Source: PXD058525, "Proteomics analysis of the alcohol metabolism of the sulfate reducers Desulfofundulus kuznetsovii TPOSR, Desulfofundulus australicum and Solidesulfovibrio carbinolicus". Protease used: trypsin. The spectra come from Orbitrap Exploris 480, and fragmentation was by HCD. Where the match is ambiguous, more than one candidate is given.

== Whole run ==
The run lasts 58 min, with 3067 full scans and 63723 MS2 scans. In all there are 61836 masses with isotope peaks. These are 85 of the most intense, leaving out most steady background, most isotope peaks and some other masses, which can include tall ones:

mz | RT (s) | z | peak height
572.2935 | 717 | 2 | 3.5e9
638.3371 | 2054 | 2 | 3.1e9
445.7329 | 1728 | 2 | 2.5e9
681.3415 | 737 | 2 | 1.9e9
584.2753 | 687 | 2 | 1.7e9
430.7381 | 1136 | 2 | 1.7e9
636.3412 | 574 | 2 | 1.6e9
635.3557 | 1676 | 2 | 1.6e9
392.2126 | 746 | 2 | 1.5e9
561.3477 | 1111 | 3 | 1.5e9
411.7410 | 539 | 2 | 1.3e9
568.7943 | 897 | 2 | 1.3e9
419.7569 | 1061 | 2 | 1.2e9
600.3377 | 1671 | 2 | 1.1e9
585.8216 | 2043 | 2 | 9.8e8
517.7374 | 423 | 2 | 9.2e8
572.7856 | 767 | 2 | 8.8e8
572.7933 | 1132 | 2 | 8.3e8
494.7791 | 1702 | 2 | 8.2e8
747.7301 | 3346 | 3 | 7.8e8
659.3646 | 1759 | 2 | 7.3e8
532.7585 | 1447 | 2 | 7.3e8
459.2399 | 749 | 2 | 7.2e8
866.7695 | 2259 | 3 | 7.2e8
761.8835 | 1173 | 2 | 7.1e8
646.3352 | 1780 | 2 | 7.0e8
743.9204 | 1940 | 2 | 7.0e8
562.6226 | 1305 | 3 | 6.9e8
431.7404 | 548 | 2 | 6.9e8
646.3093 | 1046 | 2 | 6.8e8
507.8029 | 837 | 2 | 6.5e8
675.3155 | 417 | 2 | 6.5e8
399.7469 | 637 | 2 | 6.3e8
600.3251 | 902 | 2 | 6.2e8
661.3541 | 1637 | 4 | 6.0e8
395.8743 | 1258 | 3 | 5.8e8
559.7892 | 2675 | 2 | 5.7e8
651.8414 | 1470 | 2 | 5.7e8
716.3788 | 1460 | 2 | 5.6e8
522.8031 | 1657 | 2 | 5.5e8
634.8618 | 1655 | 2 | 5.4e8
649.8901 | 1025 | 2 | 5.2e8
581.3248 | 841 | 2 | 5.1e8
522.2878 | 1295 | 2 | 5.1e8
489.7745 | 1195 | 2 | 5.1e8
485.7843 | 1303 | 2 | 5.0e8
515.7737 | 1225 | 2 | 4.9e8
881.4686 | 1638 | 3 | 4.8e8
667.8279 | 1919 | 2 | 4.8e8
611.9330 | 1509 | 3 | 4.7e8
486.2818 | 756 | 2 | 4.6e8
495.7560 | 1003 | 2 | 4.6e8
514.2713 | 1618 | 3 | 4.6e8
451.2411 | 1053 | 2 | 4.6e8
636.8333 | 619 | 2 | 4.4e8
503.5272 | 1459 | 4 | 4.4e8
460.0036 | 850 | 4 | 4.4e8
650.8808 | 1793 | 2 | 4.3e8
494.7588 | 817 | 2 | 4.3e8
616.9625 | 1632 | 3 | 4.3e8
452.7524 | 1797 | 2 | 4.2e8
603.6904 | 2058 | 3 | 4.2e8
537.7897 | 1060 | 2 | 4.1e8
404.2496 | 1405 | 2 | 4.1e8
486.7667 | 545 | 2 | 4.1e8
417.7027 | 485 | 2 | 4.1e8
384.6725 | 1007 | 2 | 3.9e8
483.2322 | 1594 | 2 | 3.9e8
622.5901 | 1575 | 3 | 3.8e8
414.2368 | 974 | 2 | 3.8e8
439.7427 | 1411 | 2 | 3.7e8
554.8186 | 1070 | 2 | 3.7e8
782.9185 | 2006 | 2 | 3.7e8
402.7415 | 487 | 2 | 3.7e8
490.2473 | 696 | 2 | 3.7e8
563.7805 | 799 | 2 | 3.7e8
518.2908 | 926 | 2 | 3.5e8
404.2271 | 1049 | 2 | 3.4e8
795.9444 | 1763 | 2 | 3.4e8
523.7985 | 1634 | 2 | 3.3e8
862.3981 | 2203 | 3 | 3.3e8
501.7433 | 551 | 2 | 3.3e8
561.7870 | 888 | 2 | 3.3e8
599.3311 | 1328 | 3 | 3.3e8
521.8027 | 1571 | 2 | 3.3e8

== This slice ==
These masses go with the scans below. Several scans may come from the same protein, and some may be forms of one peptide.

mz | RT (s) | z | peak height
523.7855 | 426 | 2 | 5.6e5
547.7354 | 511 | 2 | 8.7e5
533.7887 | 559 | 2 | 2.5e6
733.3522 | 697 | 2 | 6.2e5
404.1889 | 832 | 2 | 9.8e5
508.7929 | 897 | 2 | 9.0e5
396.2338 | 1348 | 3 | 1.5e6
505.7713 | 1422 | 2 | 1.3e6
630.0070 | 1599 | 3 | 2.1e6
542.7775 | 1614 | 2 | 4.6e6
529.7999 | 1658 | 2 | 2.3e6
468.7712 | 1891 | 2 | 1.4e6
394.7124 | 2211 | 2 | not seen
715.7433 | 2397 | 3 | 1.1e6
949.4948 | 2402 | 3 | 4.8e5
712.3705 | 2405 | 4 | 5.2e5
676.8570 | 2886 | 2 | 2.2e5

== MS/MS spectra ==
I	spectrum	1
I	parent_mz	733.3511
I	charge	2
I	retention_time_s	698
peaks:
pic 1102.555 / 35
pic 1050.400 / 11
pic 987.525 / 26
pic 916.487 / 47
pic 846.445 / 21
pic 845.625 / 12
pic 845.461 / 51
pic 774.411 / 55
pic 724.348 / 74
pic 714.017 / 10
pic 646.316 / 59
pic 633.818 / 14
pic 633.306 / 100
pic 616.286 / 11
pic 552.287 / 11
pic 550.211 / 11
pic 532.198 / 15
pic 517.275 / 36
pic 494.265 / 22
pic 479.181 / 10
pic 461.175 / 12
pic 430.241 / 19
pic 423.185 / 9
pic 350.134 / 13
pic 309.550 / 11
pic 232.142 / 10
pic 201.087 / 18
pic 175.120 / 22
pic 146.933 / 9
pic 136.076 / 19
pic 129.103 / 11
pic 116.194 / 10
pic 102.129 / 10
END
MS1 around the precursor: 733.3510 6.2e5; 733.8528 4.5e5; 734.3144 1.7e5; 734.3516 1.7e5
Best match: EAYDAAAKESPTGR 99%
Source protein: Phosphoribosylglycinamide synthetase (C3Y92_20380, A0A4P6HQM1, Solidesulfovibrio carbinolicus)
Fragment matches: 136.076 is Y immonium | 175.120 is y1 | 201.087 is b2 | 232.142 is y2 | 350.134 is AYD internal | 430.241 is y4 | 461.175 is b4-18 | 479.181 is b4 | 494.265 is y10^2 | 517.275 is y5 | 532.198 is b5-18 | 550.211 is b5 | 633.306 is y12^2 | 646.316 is y6 | 724.348 is p-18^2 | 774.411 is y7 | 845.461 is y8 | 916.487 is y9 | 987.525 is y10 | 1102.555 is y11

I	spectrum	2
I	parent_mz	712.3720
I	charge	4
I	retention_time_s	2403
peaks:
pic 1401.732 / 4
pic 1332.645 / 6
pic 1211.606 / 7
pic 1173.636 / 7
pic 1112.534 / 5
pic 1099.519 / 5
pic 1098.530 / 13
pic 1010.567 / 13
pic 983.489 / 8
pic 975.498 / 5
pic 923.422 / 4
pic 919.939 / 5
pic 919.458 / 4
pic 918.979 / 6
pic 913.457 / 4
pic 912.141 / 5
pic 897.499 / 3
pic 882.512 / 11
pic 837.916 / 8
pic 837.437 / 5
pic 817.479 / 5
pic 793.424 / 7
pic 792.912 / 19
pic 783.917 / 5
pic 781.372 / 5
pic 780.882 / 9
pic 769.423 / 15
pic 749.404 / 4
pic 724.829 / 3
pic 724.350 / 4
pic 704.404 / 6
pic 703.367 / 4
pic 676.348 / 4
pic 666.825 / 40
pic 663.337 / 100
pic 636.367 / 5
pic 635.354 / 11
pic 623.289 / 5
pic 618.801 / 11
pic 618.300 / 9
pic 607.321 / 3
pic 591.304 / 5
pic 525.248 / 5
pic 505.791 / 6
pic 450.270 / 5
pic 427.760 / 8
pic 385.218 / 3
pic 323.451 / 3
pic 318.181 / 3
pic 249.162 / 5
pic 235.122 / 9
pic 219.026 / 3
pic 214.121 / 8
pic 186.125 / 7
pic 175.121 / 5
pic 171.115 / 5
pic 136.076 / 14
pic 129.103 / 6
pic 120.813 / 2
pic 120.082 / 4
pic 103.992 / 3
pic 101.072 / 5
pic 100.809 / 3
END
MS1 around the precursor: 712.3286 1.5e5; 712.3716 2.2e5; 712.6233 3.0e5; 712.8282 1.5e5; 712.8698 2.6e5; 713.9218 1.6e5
Best match: LGLVRDDLQYILDPHDAYNPSYLR 99%
Source protein: Uncharacterized protein (C3Y92_20480, A0A4P6HTY1, Solidesulfovibrio carbinolicus)
Fragment matches: 101.072 is Q immonium | 136.076 is Y immonium | 171.115 is b2 | 175.121 is y1 | 318.181 is y5^2 | 385.218 is b7^2 | 505.791 is b9^2 | 618.300 is y10^2 | 618.801 is y10^2 M+1 | 635.354 is y5 | 666.825 is y11^2 | 724.350 is y12^2 | 749.404 is y6 | 769.423 is b7 | 780.882 is y13^2 | 837.437 is y14^2 | 882.512 is b8 | 983.489 is y8 | 1010.567 is b9 | 1098.530 is y9 | 1173.636 is b10 | 1332.645 is y11

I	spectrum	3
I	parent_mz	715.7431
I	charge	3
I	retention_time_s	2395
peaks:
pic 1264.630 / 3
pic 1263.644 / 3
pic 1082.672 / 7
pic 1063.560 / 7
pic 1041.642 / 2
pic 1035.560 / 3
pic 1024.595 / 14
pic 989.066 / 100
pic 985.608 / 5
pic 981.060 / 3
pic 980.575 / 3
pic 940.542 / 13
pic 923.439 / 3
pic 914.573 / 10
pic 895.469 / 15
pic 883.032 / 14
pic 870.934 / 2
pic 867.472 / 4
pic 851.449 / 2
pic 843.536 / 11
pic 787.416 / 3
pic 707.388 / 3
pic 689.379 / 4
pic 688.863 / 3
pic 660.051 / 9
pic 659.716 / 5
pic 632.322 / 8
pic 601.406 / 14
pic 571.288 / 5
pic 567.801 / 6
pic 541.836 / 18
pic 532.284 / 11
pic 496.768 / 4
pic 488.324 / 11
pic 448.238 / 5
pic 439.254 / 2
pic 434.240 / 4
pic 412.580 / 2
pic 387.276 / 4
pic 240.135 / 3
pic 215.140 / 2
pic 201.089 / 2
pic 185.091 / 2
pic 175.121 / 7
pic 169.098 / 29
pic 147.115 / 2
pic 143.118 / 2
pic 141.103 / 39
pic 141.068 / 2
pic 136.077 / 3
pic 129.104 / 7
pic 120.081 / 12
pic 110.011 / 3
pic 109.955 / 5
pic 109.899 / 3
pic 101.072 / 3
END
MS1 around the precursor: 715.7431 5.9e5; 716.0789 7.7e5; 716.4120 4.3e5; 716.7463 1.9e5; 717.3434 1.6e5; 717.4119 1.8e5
Best match: PAPDTTRPGGLPAAELLTLVR 99%
Source protein: Fatty-acid--CoA ligase (C3Y92_09235, A0A4P6HL49, Solidesulfovibrio carbinolicus)
Fragment matches: 141.103 is a2 | 169.098 is b2 | 175.121 is y1 | 201.089 is AE internal | 215.140 is LT internal | 240.135 is PAA internal | 387.276 is y3 | 488.324 is y4 | 532.284 is b11^2 | 541.836 is y10^2 | 571.288 is PDTTR internal | 601.406 is y5 | 659.716 is y19^3 | 660.051 is y19^3 M+1 | 843.536 is y7 | 883.032 is y17^2 | 914.573 is y8 | 940.542 is y18^2 | 985.608 is y9 | 989.066 is y19^2 | 1024.595 is y20^2 | 1035.560 is a11 | 1063.560 is b11 | 1082.672 is y10

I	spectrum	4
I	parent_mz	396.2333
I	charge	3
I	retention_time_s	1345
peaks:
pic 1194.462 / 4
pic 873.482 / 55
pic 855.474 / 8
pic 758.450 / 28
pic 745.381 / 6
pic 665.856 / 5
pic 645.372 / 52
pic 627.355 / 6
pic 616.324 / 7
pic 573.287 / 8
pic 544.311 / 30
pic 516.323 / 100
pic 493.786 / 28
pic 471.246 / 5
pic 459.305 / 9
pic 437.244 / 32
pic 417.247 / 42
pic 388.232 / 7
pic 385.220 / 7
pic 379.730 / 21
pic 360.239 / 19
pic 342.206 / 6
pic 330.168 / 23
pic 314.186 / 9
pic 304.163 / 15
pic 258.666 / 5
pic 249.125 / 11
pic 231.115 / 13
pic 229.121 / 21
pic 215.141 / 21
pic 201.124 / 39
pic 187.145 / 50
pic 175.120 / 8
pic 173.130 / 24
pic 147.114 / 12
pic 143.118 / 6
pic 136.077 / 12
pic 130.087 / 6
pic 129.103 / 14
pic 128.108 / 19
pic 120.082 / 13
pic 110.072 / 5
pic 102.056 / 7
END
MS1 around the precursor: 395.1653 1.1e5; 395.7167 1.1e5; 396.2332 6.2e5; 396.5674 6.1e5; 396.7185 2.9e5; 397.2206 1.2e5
Best match: VTLDLEGVGRK 99%
Source protein: Fatty-acid--CoA ligase (C3Y92_09235, A0A4P6HL49, Solidesulfovibrio carbinolicus)
Fragment matches: 102.056 is E immonium | 129.103 is y1-18 | 130.087 is y1-17 | 147.114 is y1 | 173.130 is a2 | 187.145 is TL-28 internal | 201.124 is b2 | 215.141 is TL internal | 229.121 is LD internal | 258.666 is y5^2 | 314.186 is y6-18^2 | 330.168 is TLD internal | 342.206 is LDL internal | 360.239 is y3 | 379.730 is y7^2 | 437.244 is y8^2 | 459.305 is y4 | 471.246 is LDLE internal | 493.786 is y9^2 | 516.323 is y5 | 544.311 is y10^2 | 627.355 is y6-18 | 645.372 is y6 | 758.450 is y7 | 855.474 is y8-18 | 873.482 is y8

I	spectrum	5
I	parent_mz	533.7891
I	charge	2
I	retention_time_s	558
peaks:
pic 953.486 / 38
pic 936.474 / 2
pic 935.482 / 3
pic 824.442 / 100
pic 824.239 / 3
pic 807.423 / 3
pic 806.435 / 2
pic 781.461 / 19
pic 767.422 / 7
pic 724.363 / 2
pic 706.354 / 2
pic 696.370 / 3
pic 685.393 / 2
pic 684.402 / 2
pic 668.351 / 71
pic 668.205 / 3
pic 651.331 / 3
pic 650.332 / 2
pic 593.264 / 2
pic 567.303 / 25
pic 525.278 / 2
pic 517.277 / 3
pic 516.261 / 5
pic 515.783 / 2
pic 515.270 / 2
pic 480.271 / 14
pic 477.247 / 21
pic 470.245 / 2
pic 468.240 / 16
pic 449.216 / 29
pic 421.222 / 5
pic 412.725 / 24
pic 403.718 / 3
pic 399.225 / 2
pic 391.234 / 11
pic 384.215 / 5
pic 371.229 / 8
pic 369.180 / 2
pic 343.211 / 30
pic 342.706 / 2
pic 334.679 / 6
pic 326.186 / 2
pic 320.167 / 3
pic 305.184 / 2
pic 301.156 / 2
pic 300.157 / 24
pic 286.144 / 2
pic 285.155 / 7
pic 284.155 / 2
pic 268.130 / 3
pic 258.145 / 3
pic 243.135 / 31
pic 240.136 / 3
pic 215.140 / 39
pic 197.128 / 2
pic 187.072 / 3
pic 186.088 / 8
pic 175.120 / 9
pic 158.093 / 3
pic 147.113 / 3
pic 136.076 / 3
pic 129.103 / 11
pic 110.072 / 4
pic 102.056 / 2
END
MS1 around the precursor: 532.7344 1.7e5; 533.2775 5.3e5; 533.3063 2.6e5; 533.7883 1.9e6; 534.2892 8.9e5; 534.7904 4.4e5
Best match: IEGVTSHPAR 99%
Source protein: Phosphoribosylglycinamide synthetase (C3Y92_20380, A0A4P6HQM1, Solidesulfovibrio carbinolicus)
Fragment matches: 102.056 is E immonium | 110.072 is H immonium | 158.093 is y1-17 | 175.120 is y1 | 187.072 is EG internal | 215.140 is a2 | 240.136 is GVT-18 internal | 243.135 is b2 | 258.145 is GVT internal | 284.155 is y5^2 | 300.157 is b3 | 326.186 is y3-17 | 334.679 is y6^2 | 343.211 is y3 | 371.229 is a4 | 384.215 is y7^2 | 399.225 is b4 | 403.718 is y8-18^2 | 412.725 is y8^2 | 468.240 is y9-18^2 | 477.247 is y9^2 | 480.271 is y4 | 525.278 is p-17^2 | 567.303 is y5 | 651.331 is y6-17 | 668.351 is y6 | 696.370 is a7 | 706.354 is b7-18 | 724.363 is b7 | 767.422 is y7 | 806.435 is y8-18 | 807.423 is y8-17 | 824.442 is y8 | 935.482 is y9-18 | 953.486 is y9

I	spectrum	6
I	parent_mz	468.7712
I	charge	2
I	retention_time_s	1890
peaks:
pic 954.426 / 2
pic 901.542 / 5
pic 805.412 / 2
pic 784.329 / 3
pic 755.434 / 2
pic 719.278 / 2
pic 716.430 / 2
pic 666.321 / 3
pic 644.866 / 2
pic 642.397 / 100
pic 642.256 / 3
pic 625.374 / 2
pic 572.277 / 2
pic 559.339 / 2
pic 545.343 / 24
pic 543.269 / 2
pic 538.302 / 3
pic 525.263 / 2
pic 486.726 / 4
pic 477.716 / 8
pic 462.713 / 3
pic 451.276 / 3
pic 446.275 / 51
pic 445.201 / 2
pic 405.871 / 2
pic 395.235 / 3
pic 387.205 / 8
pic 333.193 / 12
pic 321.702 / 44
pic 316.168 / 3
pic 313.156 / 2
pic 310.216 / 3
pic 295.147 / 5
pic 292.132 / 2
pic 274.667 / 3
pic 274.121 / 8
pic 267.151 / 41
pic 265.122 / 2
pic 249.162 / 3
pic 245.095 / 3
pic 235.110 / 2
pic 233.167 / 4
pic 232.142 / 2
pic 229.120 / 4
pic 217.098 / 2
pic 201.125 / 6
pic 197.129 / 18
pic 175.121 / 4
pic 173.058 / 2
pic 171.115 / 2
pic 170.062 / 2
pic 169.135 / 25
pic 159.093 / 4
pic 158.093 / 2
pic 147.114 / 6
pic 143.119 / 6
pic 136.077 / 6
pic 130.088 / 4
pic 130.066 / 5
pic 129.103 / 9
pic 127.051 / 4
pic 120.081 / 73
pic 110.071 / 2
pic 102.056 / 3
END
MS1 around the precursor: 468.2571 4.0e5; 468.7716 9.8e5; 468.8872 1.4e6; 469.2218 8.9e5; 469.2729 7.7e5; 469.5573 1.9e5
Best match: FFPVLTGR 99%
Source protein: Uncharacterized protein (C3Y92_20480, A0A4P6HTY1, Solidesulfovibrio carbinolicus)
Fragment matches: 120.081 is F immonium | 158.093 is y1-17 | 169.135 is PV-28 internal | 175.121 is y1 | 197.129 is PV internal | 232.142 is y2 | 267.151 is a2 | 295.147 is b2 | 310.216 is PVL internal | 316.168 is y3-17 | 321.702 is y6^2 | 333.193 is y3 | 395.235 is y7^2 | 446.275 is y4 | 545.343 is y5 | 625.374 is y6-17 | 642.397 is y6

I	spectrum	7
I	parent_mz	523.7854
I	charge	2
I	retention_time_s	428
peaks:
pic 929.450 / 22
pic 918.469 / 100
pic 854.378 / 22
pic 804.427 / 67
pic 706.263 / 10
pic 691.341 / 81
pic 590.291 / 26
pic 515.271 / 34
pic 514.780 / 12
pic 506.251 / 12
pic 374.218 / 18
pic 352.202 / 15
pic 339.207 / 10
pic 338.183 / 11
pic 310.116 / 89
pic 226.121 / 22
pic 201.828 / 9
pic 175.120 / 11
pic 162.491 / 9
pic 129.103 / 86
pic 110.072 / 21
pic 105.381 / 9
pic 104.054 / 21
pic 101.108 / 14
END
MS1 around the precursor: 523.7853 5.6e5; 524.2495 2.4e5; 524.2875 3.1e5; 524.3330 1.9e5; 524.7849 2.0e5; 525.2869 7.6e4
Best match: KNITTDQAR 99%
Source protein: Uncharacterized protein (C3Y92_20480, A0A4P6HTY1, Solidesulfovibrio carbinolicus)
Fragment matches: 101.108 is a1 | 175.120 is y1 | 226.121 is b2-17 | 339.207 is b3-17 | 374.218 is y3 | 514.780 is p-18^2 | 515.271 is p-17^2 | 590.291 is y5 | 691.341 is y6 | 804.427 is y7 | 918.469 is y8

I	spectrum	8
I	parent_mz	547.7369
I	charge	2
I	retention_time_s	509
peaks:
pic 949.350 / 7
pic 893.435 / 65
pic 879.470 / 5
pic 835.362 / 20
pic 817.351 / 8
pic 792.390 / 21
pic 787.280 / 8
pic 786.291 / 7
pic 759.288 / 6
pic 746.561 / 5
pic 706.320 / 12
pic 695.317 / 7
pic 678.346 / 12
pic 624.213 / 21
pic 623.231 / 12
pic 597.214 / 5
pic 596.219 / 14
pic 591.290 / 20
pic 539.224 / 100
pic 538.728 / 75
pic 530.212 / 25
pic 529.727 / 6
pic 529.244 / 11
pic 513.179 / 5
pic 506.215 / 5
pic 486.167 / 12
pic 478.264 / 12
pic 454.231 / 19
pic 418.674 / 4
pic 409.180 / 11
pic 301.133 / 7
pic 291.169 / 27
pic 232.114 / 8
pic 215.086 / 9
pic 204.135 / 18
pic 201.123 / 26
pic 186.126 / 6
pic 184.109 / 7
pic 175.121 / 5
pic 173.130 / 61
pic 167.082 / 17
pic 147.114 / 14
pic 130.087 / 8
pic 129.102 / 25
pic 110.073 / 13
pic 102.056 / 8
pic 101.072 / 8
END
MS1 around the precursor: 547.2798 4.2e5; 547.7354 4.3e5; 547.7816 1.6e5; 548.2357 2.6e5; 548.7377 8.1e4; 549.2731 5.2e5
Best match: QMEDHYSGK 99%
Source protein: Uncharacterized protein (C3Y92_20480, A0A4P6HTY1, Solidesulfovibrio carbinolicus)
Fragment matches: 101.072 is a1 | 102.056 is E immonium | 110.073 is H immonium | 129.102 is y1-18 | 130.087 is y1-17 | 147.114 is y1 | 186.126 is y2-18 | 204.135 is y2 | 232.114 is a2 | 291.169 is y3 | 301.133 is HY internal | 409.180 is y7-18^2 | 454.231 is y4 | 486.167 is b4-18 | 513.179 is MEDH internal | 538.728 is p-18^2 | 539.224 is p-17^2 | 591.290 is y5 | 623.231 is b5-18 | 624.213 is b5-17 | 706.320 is y6 | 786.291 is b6-18 | 787.280 is b6-17 | 817.351 is y7-18 | 835.362 is y7
Likely also present: TVTNEATTTR/2 at m/z 547.28, with 175.121 is y1 | 201.123 is b2 | 478.264 is y4 | 678.346 is y6 | 792.390 is y7 | 893.435 is y8

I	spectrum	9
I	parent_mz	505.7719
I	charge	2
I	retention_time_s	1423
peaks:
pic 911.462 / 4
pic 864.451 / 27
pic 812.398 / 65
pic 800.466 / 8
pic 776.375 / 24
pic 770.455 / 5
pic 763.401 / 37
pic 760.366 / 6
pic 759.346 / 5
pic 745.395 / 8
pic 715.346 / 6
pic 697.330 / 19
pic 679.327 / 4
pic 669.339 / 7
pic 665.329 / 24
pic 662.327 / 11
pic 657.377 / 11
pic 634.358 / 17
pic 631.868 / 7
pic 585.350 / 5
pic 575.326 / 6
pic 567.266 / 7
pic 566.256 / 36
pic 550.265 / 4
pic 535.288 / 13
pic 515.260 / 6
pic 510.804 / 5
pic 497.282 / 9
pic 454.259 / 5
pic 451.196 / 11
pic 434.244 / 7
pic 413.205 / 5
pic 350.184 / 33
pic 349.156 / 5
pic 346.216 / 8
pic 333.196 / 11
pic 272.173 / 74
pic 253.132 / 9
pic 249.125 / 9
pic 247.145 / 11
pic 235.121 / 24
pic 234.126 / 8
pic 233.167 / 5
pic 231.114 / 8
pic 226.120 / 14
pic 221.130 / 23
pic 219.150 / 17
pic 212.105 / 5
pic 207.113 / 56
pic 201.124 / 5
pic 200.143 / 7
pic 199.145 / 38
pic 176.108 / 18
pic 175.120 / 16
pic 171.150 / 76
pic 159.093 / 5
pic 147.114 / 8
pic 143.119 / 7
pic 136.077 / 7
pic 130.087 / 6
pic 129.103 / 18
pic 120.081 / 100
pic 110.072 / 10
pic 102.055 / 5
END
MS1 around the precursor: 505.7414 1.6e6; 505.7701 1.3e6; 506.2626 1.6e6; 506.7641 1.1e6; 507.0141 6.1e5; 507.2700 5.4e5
Best match: VVFVSEPHP 99%
Source protein: Phosphoribosylglycinamide synthetase (C3Y92_20380, A0A4P6HQM1, Solidesulfovibrio carbinolicus)
Fragment matches: 102.055 is E immonium | 110.072 is H immonium | 120.081 is F immonium | 171.150 is a2 | 199.145 is b2 | 231.114 is y4-18^2 | 235.121 is y2-18 | 253.132 is y2 | 346.216 is b3 | 350.184 is y3 | 413.205 is VSEP internal | 451.196 is SEPH internal | 566.256 is y5 | 665.329 is y6 | 812.398 is y7 | 911.462 is y8

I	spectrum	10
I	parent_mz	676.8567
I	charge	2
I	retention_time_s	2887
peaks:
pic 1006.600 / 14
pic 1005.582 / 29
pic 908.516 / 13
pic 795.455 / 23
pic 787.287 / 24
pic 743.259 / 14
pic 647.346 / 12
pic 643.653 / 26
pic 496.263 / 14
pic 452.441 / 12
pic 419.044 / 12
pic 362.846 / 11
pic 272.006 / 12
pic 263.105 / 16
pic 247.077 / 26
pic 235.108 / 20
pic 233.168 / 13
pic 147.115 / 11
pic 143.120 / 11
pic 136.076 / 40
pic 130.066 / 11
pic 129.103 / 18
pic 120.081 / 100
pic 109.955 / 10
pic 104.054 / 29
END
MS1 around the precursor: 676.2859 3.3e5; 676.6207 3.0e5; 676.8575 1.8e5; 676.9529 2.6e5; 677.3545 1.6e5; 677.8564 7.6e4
Best match: MDTPLSVLAFMK 99%
Source protein: Uncharacterized protein (C3Y92_20480, A0A4P6HTY1, Solidesulfovibrio carbinolicus)
Fragment matches: 104.054 is M immonium | 120.081 is F immonium | 129.103 is y1-18 | 147.115 is y1 | 247.077 is b2 | 496.263 is y4 | 795.455 is y7 | 908.516 is y8 | 1005.582 is y9

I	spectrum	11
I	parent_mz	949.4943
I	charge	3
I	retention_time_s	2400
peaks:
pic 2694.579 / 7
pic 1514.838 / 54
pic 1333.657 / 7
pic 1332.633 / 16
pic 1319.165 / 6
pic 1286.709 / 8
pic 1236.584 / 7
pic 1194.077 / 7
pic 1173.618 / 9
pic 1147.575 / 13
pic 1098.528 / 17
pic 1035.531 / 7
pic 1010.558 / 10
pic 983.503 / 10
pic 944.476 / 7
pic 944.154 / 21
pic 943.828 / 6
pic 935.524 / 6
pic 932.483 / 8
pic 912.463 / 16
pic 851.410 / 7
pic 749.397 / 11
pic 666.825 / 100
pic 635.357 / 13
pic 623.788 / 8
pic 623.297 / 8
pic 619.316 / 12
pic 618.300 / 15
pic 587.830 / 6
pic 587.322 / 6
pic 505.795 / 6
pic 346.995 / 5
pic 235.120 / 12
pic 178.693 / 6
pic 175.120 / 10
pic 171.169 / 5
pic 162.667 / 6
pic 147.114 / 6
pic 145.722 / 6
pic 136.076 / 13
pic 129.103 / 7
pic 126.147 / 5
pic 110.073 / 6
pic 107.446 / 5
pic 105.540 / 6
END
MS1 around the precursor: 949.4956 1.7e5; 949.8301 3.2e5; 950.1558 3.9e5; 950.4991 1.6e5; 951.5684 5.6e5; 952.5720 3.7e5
Same neutral mass as scan 2, at another charge and at about the same time. Recurring here: scan 2's y1, y5, y6, y8, y9, y10^2, y11 and y11^2.
Best match: LGLVRDDLQYILDPHDAYNPSYLR 90%
Source protein: Uncharacterized protein (C3Y92_20480, A0A4P6HTY1, Solidesulfovibrio carbinolicus)
Fragment matches: 110.073 is H immonium | 136.076 is Y immonium | 175.120 is y1 | 235.120 is PH internal | 505.795 is b9^2 | 587.322 is b10^2 | 587.830 is b10^2 M+1 | 618.300 is y10^2 | 635.357 is y5 | 666.825 is y11^2 | 749.397 is y6 | 912.463 is y7 | 932.483 is b16^2 | 943.828 is p-17^3 | 983.503 is y8 | 1010.558 is b9 | 1098.528 is y9 | 1173.618 is b10 | 1286.709 is b11 | 1332.633 is y11 | 1514.838 is b13

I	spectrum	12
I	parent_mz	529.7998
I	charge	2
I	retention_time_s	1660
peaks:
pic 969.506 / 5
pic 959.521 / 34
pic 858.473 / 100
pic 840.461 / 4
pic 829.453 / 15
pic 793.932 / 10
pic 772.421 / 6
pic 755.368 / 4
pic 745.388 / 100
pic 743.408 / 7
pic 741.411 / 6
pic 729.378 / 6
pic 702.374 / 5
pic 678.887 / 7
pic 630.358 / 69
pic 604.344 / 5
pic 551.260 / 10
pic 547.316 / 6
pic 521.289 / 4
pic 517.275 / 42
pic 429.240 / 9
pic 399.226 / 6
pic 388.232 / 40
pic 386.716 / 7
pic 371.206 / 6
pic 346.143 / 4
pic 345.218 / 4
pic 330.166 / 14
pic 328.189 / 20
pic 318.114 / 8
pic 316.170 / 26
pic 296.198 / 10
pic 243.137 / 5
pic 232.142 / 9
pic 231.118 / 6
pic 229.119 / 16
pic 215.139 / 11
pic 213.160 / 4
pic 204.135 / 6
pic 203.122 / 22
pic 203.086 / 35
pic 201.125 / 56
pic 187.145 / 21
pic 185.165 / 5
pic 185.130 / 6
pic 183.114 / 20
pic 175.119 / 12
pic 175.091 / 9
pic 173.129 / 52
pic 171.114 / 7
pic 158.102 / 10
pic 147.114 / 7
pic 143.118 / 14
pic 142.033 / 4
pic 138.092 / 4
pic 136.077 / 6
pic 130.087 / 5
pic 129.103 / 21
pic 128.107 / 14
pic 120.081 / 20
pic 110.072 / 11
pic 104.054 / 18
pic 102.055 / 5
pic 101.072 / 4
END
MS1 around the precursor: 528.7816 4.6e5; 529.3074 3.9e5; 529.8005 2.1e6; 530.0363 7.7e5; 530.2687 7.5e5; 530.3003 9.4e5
Compared with scan 4, this peptide measures about 128.09 Da lighter. Recurring here: that scan's b2. Shifted by that mass: that scan's y3 to 232.142 (y2 here), y5 to 388.232 (y4 here), y6 to 517.275 (y5 here), y7 to 630.358 (y6 here), y8 to 745.388 (y7 here).
Best match: VTLDLEGVGR 99%
Source protein: Fatty-acid--CoA ligase (C3Y92_09235, A0A4P6HL49, Solidesulfovibrio carbinolicus)
Fragment matches: 102.055 is E immonium | 173.129 is a2 | 175.119 is y1 | 183.114 is b2-18 | 187.145 is TL-28 internal | 201.125 is b2 | 215.139 is TL internal | 229.119 is LD internal | 232.142 is y2 | 243.137 is LE internal | 296.198 is b3-18 | 330.166 is TLD internal | 371.206 is y4-17 | 388.232 is y4 | 399.226 is LEGV internal | 429.240 is b4 | 517.275 is y5 | 521.289 is p-17^2 | 630.358 is y6 | 745.388 is y7 | 840.461 is y8-18 | 858.473 is y8 | 959.521 is y9

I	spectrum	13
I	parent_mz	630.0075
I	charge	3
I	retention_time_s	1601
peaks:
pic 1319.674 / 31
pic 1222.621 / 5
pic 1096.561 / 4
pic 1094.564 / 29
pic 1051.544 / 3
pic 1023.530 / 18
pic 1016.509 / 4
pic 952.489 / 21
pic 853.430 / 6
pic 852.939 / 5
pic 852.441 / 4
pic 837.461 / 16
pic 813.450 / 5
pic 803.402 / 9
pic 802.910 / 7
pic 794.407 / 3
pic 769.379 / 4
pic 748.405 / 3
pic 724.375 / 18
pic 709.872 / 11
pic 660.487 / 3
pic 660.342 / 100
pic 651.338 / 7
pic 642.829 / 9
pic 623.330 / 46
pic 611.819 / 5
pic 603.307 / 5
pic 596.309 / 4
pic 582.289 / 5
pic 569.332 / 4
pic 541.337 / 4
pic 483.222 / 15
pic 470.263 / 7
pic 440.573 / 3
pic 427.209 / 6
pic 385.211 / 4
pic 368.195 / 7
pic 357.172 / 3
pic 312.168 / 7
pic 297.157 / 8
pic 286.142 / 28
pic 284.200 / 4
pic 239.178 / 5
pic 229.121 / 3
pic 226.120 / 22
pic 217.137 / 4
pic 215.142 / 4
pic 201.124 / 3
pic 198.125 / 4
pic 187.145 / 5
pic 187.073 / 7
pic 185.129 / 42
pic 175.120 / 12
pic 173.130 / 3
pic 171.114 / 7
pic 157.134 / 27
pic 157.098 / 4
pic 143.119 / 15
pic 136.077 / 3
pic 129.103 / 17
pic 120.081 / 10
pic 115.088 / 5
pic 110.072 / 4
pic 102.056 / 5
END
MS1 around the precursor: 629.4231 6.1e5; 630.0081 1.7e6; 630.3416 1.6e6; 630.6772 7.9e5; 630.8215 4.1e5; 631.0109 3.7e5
Best match: LAVGEVPQAADLTPVHDR 99%
Source protein: Phosphoribosylglycinamide synthetase (C3Y92_20380, A0A4P6HQM1, Solidesulfovibrio carbinolicus)
Fragment matches: 102.056 is E immonium | 110.072 is H immonium | 129.103 is VG-28 internal | 143.119 is AV-28 internal | 157.098 is VG internal | 157.134 is a2 | 171.114 is AV internal | 175.120 is y1 | 185.129 is b2 | 187.073 is GE internal | 187.145 is LT-28 internal | 198.125 is PQ-28 internal | 201.124 is EV-28 internal | 215.142 is LT internal | 226.120 is PQ internal | 229.121 is EV internal | 284.200 is b3 | 286.142 is VGE internal | 297.157 is PQA internal | 312.168 is y5^2 | 368.195 is PQAA internal | 385.211 is VGEV internal | 427.209 is y3 | 470.263 is b5 | 483.222 is PQAAD internal | 541.337 is a6 | 569.332 is b6 | 596.309 is PQAADL internal | 603.307 is y11-17^2 | 611.819 is y11^2 | 623.330 is y5 | 651.338 is y12-18^2 | 660.342 is y12^2 | 709.872 is y13^2 | 724.375 is y6 | 802.910 is y15^2 | 837.461 is y7 | 852.441 is y16^2 | 852.939 is y16^2 M+1 | 952.489 is y8 | 1023.530 is y9 | 1051.544 is b11 | 1094.564 is y10 | 1222.621 is y11 | 1319.674 is y12

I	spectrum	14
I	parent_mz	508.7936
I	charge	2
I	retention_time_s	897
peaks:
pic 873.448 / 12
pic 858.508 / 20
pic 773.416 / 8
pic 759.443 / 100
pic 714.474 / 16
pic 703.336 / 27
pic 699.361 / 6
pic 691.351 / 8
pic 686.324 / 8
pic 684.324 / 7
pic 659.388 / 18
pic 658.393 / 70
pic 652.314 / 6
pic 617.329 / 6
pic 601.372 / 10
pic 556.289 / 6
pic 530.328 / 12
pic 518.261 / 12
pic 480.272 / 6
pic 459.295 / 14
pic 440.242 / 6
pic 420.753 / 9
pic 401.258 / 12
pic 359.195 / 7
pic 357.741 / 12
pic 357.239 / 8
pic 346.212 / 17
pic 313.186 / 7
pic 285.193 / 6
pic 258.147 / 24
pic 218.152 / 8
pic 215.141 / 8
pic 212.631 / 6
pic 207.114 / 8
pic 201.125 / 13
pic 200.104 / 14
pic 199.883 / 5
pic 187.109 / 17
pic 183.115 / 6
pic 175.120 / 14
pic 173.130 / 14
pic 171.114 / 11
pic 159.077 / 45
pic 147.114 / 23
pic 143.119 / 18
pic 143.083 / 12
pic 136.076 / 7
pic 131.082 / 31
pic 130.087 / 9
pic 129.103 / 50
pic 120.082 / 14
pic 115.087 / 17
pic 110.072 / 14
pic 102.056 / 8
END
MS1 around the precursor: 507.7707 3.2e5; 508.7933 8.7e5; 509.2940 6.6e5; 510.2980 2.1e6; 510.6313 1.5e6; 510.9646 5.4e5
Best match: SAVTGAALGAAK 99%
Source protein: Fatty-acid--CoA ligase (C3Y92_09235, A0A4P6HL49, Solidesulfovibrio carbinolicus)
Fragment matches: 115.087 is AA-28 internal | 129.103 is y1-18 | 130.087 is y1-17 | 131.082 is a2 | 143.083 is AA internal | 143.119 is AV-28 internal | 147.114 is y1 | 159.077 is b2 | 171.114 is AV internal | 200.104 is GAA internal | 201.125 is y2-17 | 218.152 is y2 | 258.147 is b3 | 346.212 is y4 | 359.195 is b4 | 420.753 is y10-18^2 | 459.295 is y5 | 530.328 is y6 | 601.372 is y7 | 658.393 is y8 | 759.443 is y9 | 858.508 is y10

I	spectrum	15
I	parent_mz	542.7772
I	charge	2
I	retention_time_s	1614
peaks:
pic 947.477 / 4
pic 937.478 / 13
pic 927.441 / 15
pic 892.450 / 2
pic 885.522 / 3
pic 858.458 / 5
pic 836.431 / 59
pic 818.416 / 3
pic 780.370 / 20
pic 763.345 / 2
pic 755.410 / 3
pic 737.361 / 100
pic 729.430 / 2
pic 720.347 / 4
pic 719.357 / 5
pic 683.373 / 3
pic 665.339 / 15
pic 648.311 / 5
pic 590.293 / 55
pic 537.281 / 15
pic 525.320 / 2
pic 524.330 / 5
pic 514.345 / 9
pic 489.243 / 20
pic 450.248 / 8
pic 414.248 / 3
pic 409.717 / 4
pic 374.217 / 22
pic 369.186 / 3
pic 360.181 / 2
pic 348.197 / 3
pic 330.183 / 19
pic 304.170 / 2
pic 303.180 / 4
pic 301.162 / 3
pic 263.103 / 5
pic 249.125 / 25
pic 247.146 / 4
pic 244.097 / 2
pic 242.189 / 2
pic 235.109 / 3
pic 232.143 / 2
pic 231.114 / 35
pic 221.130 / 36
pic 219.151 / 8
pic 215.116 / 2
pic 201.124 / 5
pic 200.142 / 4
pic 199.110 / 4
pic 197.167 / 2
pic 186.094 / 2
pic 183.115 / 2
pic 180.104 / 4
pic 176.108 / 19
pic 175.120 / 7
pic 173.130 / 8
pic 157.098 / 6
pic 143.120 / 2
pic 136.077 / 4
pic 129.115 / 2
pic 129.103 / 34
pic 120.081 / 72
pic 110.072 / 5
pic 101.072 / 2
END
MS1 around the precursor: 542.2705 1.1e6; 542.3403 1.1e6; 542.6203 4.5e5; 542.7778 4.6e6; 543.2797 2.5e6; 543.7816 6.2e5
Best match: FTVFTDAAGR 99%
Source protein: Fatty-acid--CoA ligase (C3Y92_09235, A0A4P6HL49, Solidesulfovibrio carbinolicus)
Fragment matches: 120.081 is F immonium | 129.115 is R immonium | 173.130 is TV-28 internal | 175.120 is y1 | 183.115 is TV-18 internal | 201.124 is TV internal | 215.116 is y2-17 | 219.151 is VF-28 internal | 221.130 is a2 | 231.114 is b2-18 | 232.143 is y2 | 247.146 is VF internal | 249.125 is b2 | 303.180 is y3 | 330.183 is b3-18 | 348.197 is b3 | 360.181 is y7-18^2 | 369.186 is y7^2 | 374.217 is y4 | 409.717 is y8-18^2 | 489.243 is y5 | 590.293 is y6 | 719.357 is y7-18 | 737.361 is y7 | 818.416 is y8-18 | 836.431 is y8 | 937.478 is y9
Likely also present: GVFDQSGAFR/2 at m/z 542.27, with 157.098 is b2 | 304.170 is b3 | 450.248 is y4 | 537.281 is y5 | 665.339 is y6 | 780.370 is y7 | 927.441 is y8

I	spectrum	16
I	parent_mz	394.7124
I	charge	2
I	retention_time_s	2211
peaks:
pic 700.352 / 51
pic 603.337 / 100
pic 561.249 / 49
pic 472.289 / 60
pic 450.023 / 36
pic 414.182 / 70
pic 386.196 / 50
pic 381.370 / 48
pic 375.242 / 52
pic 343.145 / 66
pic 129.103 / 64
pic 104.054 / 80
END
Best match: no confident match

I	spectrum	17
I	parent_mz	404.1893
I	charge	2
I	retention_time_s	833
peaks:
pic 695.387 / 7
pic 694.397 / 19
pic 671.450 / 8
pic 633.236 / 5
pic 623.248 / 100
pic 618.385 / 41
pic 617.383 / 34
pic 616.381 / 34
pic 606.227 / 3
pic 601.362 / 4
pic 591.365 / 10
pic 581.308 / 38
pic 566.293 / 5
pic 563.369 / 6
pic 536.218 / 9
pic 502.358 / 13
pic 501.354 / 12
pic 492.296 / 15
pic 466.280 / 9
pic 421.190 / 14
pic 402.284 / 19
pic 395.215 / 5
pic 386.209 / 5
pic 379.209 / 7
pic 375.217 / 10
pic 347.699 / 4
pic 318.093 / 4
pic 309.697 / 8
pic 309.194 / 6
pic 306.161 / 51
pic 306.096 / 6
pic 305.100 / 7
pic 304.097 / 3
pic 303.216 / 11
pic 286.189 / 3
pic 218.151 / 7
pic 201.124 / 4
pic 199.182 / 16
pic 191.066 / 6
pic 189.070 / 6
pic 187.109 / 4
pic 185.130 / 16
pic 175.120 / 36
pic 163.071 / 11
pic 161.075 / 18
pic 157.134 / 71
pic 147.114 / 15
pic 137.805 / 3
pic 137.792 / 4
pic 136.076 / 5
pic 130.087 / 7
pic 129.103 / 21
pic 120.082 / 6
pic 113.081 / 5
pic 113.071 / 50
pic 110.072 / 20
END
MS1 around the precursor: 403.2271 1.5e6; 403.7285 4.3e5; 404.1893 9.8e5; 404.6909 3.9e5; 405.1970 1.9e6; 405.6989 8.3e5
Best match: ALSDDMR 98%
Source protein: Carbohydrate deacetylase (C3Y92_10020, A0A4P6HK01, Solidesulfovibrio carbinolicus)
Fragment matches: 157.134 is a2 | 175.120 is y1 | 185.130 is b2 | 306.161 is y2 | 318.093 is SDD internal | 421.190 is y3 | 536.218 is y4 | 606.227 is y5-17 | 623.248 is y5

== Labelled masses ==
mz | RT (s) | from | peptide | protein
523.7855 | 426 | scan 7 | KNITTDQAR | Uncharacterized protein (A0A4P6HTY1)
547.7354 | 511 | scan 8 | QMEDHYSGK | Uncharacterized protein (A0A4P6HTY1)
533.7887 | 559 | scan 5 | IEGVTSHPAR | Phosphoribosylglycinamide synthetase (A0A4P6HQM1)
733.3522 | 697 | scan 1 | EAYDAAAKESPTGR | Phosphoribosylglycinamide synthetase (A0A4P6HQM1)
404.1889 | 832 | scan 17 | ALSDDMR | Carbohydrate deacetylase (A0A4P6HK01)
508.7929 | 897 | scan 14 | SAVTGAALGAAK | Fatty-acid--CoA ligase (A0A4P6HL49)
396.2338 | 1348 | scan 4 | VTLDLEGVGRK | Fatty-acid--CoA ligase (A0A4P6HL49)
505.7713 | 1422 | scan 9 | VVFVSEPHP | Phosphoribosylglycinamide synthetase (A0A4P6HQM1)
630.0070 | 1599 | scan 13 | LAVGEVPQAADLTPVHDR | Phosphoribosylglycinamide synthetase (A0A4P6HQM1)
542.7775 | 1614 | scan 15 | FTVFTDAAGR | Fatty-acid--CoA ligase (A0A4P6HL49)
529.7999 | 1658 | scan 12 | VTLDLEGVGR | Fatty-acid--CoA ligase (A0A4P6HL49)
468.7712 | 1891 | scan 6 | FFPVLTGR | Uncharacterized protein (A0A4P6HTY1)
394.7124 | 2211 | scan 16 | unknown | -
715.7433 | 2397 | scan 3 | PAPDTTRPGGLPAAELLTLVR | Fatty-acid--CoA ligase (A0A4P6HL49)
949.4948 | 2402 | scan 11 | LGLVRDDLQYILDPHDAYNPSYLR | Uncharacterized protein (A0A4P6HTY1)
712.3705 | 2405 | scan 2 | LGLVRDDLQYILDPHDAYNPSYLR | Uncharacterized protein (A0A4P6HTY1)
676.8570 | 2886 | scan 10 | MDTPLSVLAFMK | Uncharacterized protein (A0A4P6HTY1)

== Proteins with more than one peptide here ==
- Scans 1, 5, 9 and 13: 4 peptides of Phosphoribosylglycinamide synthetase (C3Y92_20380, A0A4P6HQM1, Solidesulfovibrio carbinolicus). These scans cover residues 173-186, 311-328, 370-379 and 404-412 of its 412 residues.
- Scans 2, 6, 7, 8, 10 and 11: 5 peptides of Uncharacterized protein (C3Y92_20480, A0A4P6HTY1, Solidesulfovibrio carbinolicus). These scans cover residues 196-203, 279-290, 314-322 and 385-417 of its 779 residues.
- Scans 3, 4, 12, 14 and 15: 5 peptides of Fatty-acid--CoA ligase (C3Y92_09235, A0A4P6HL49, Solidesulfovibrio carbinolicus). These scans cover residues 33-43, 91-111, 197-208 and 225-234 of its 237 residues.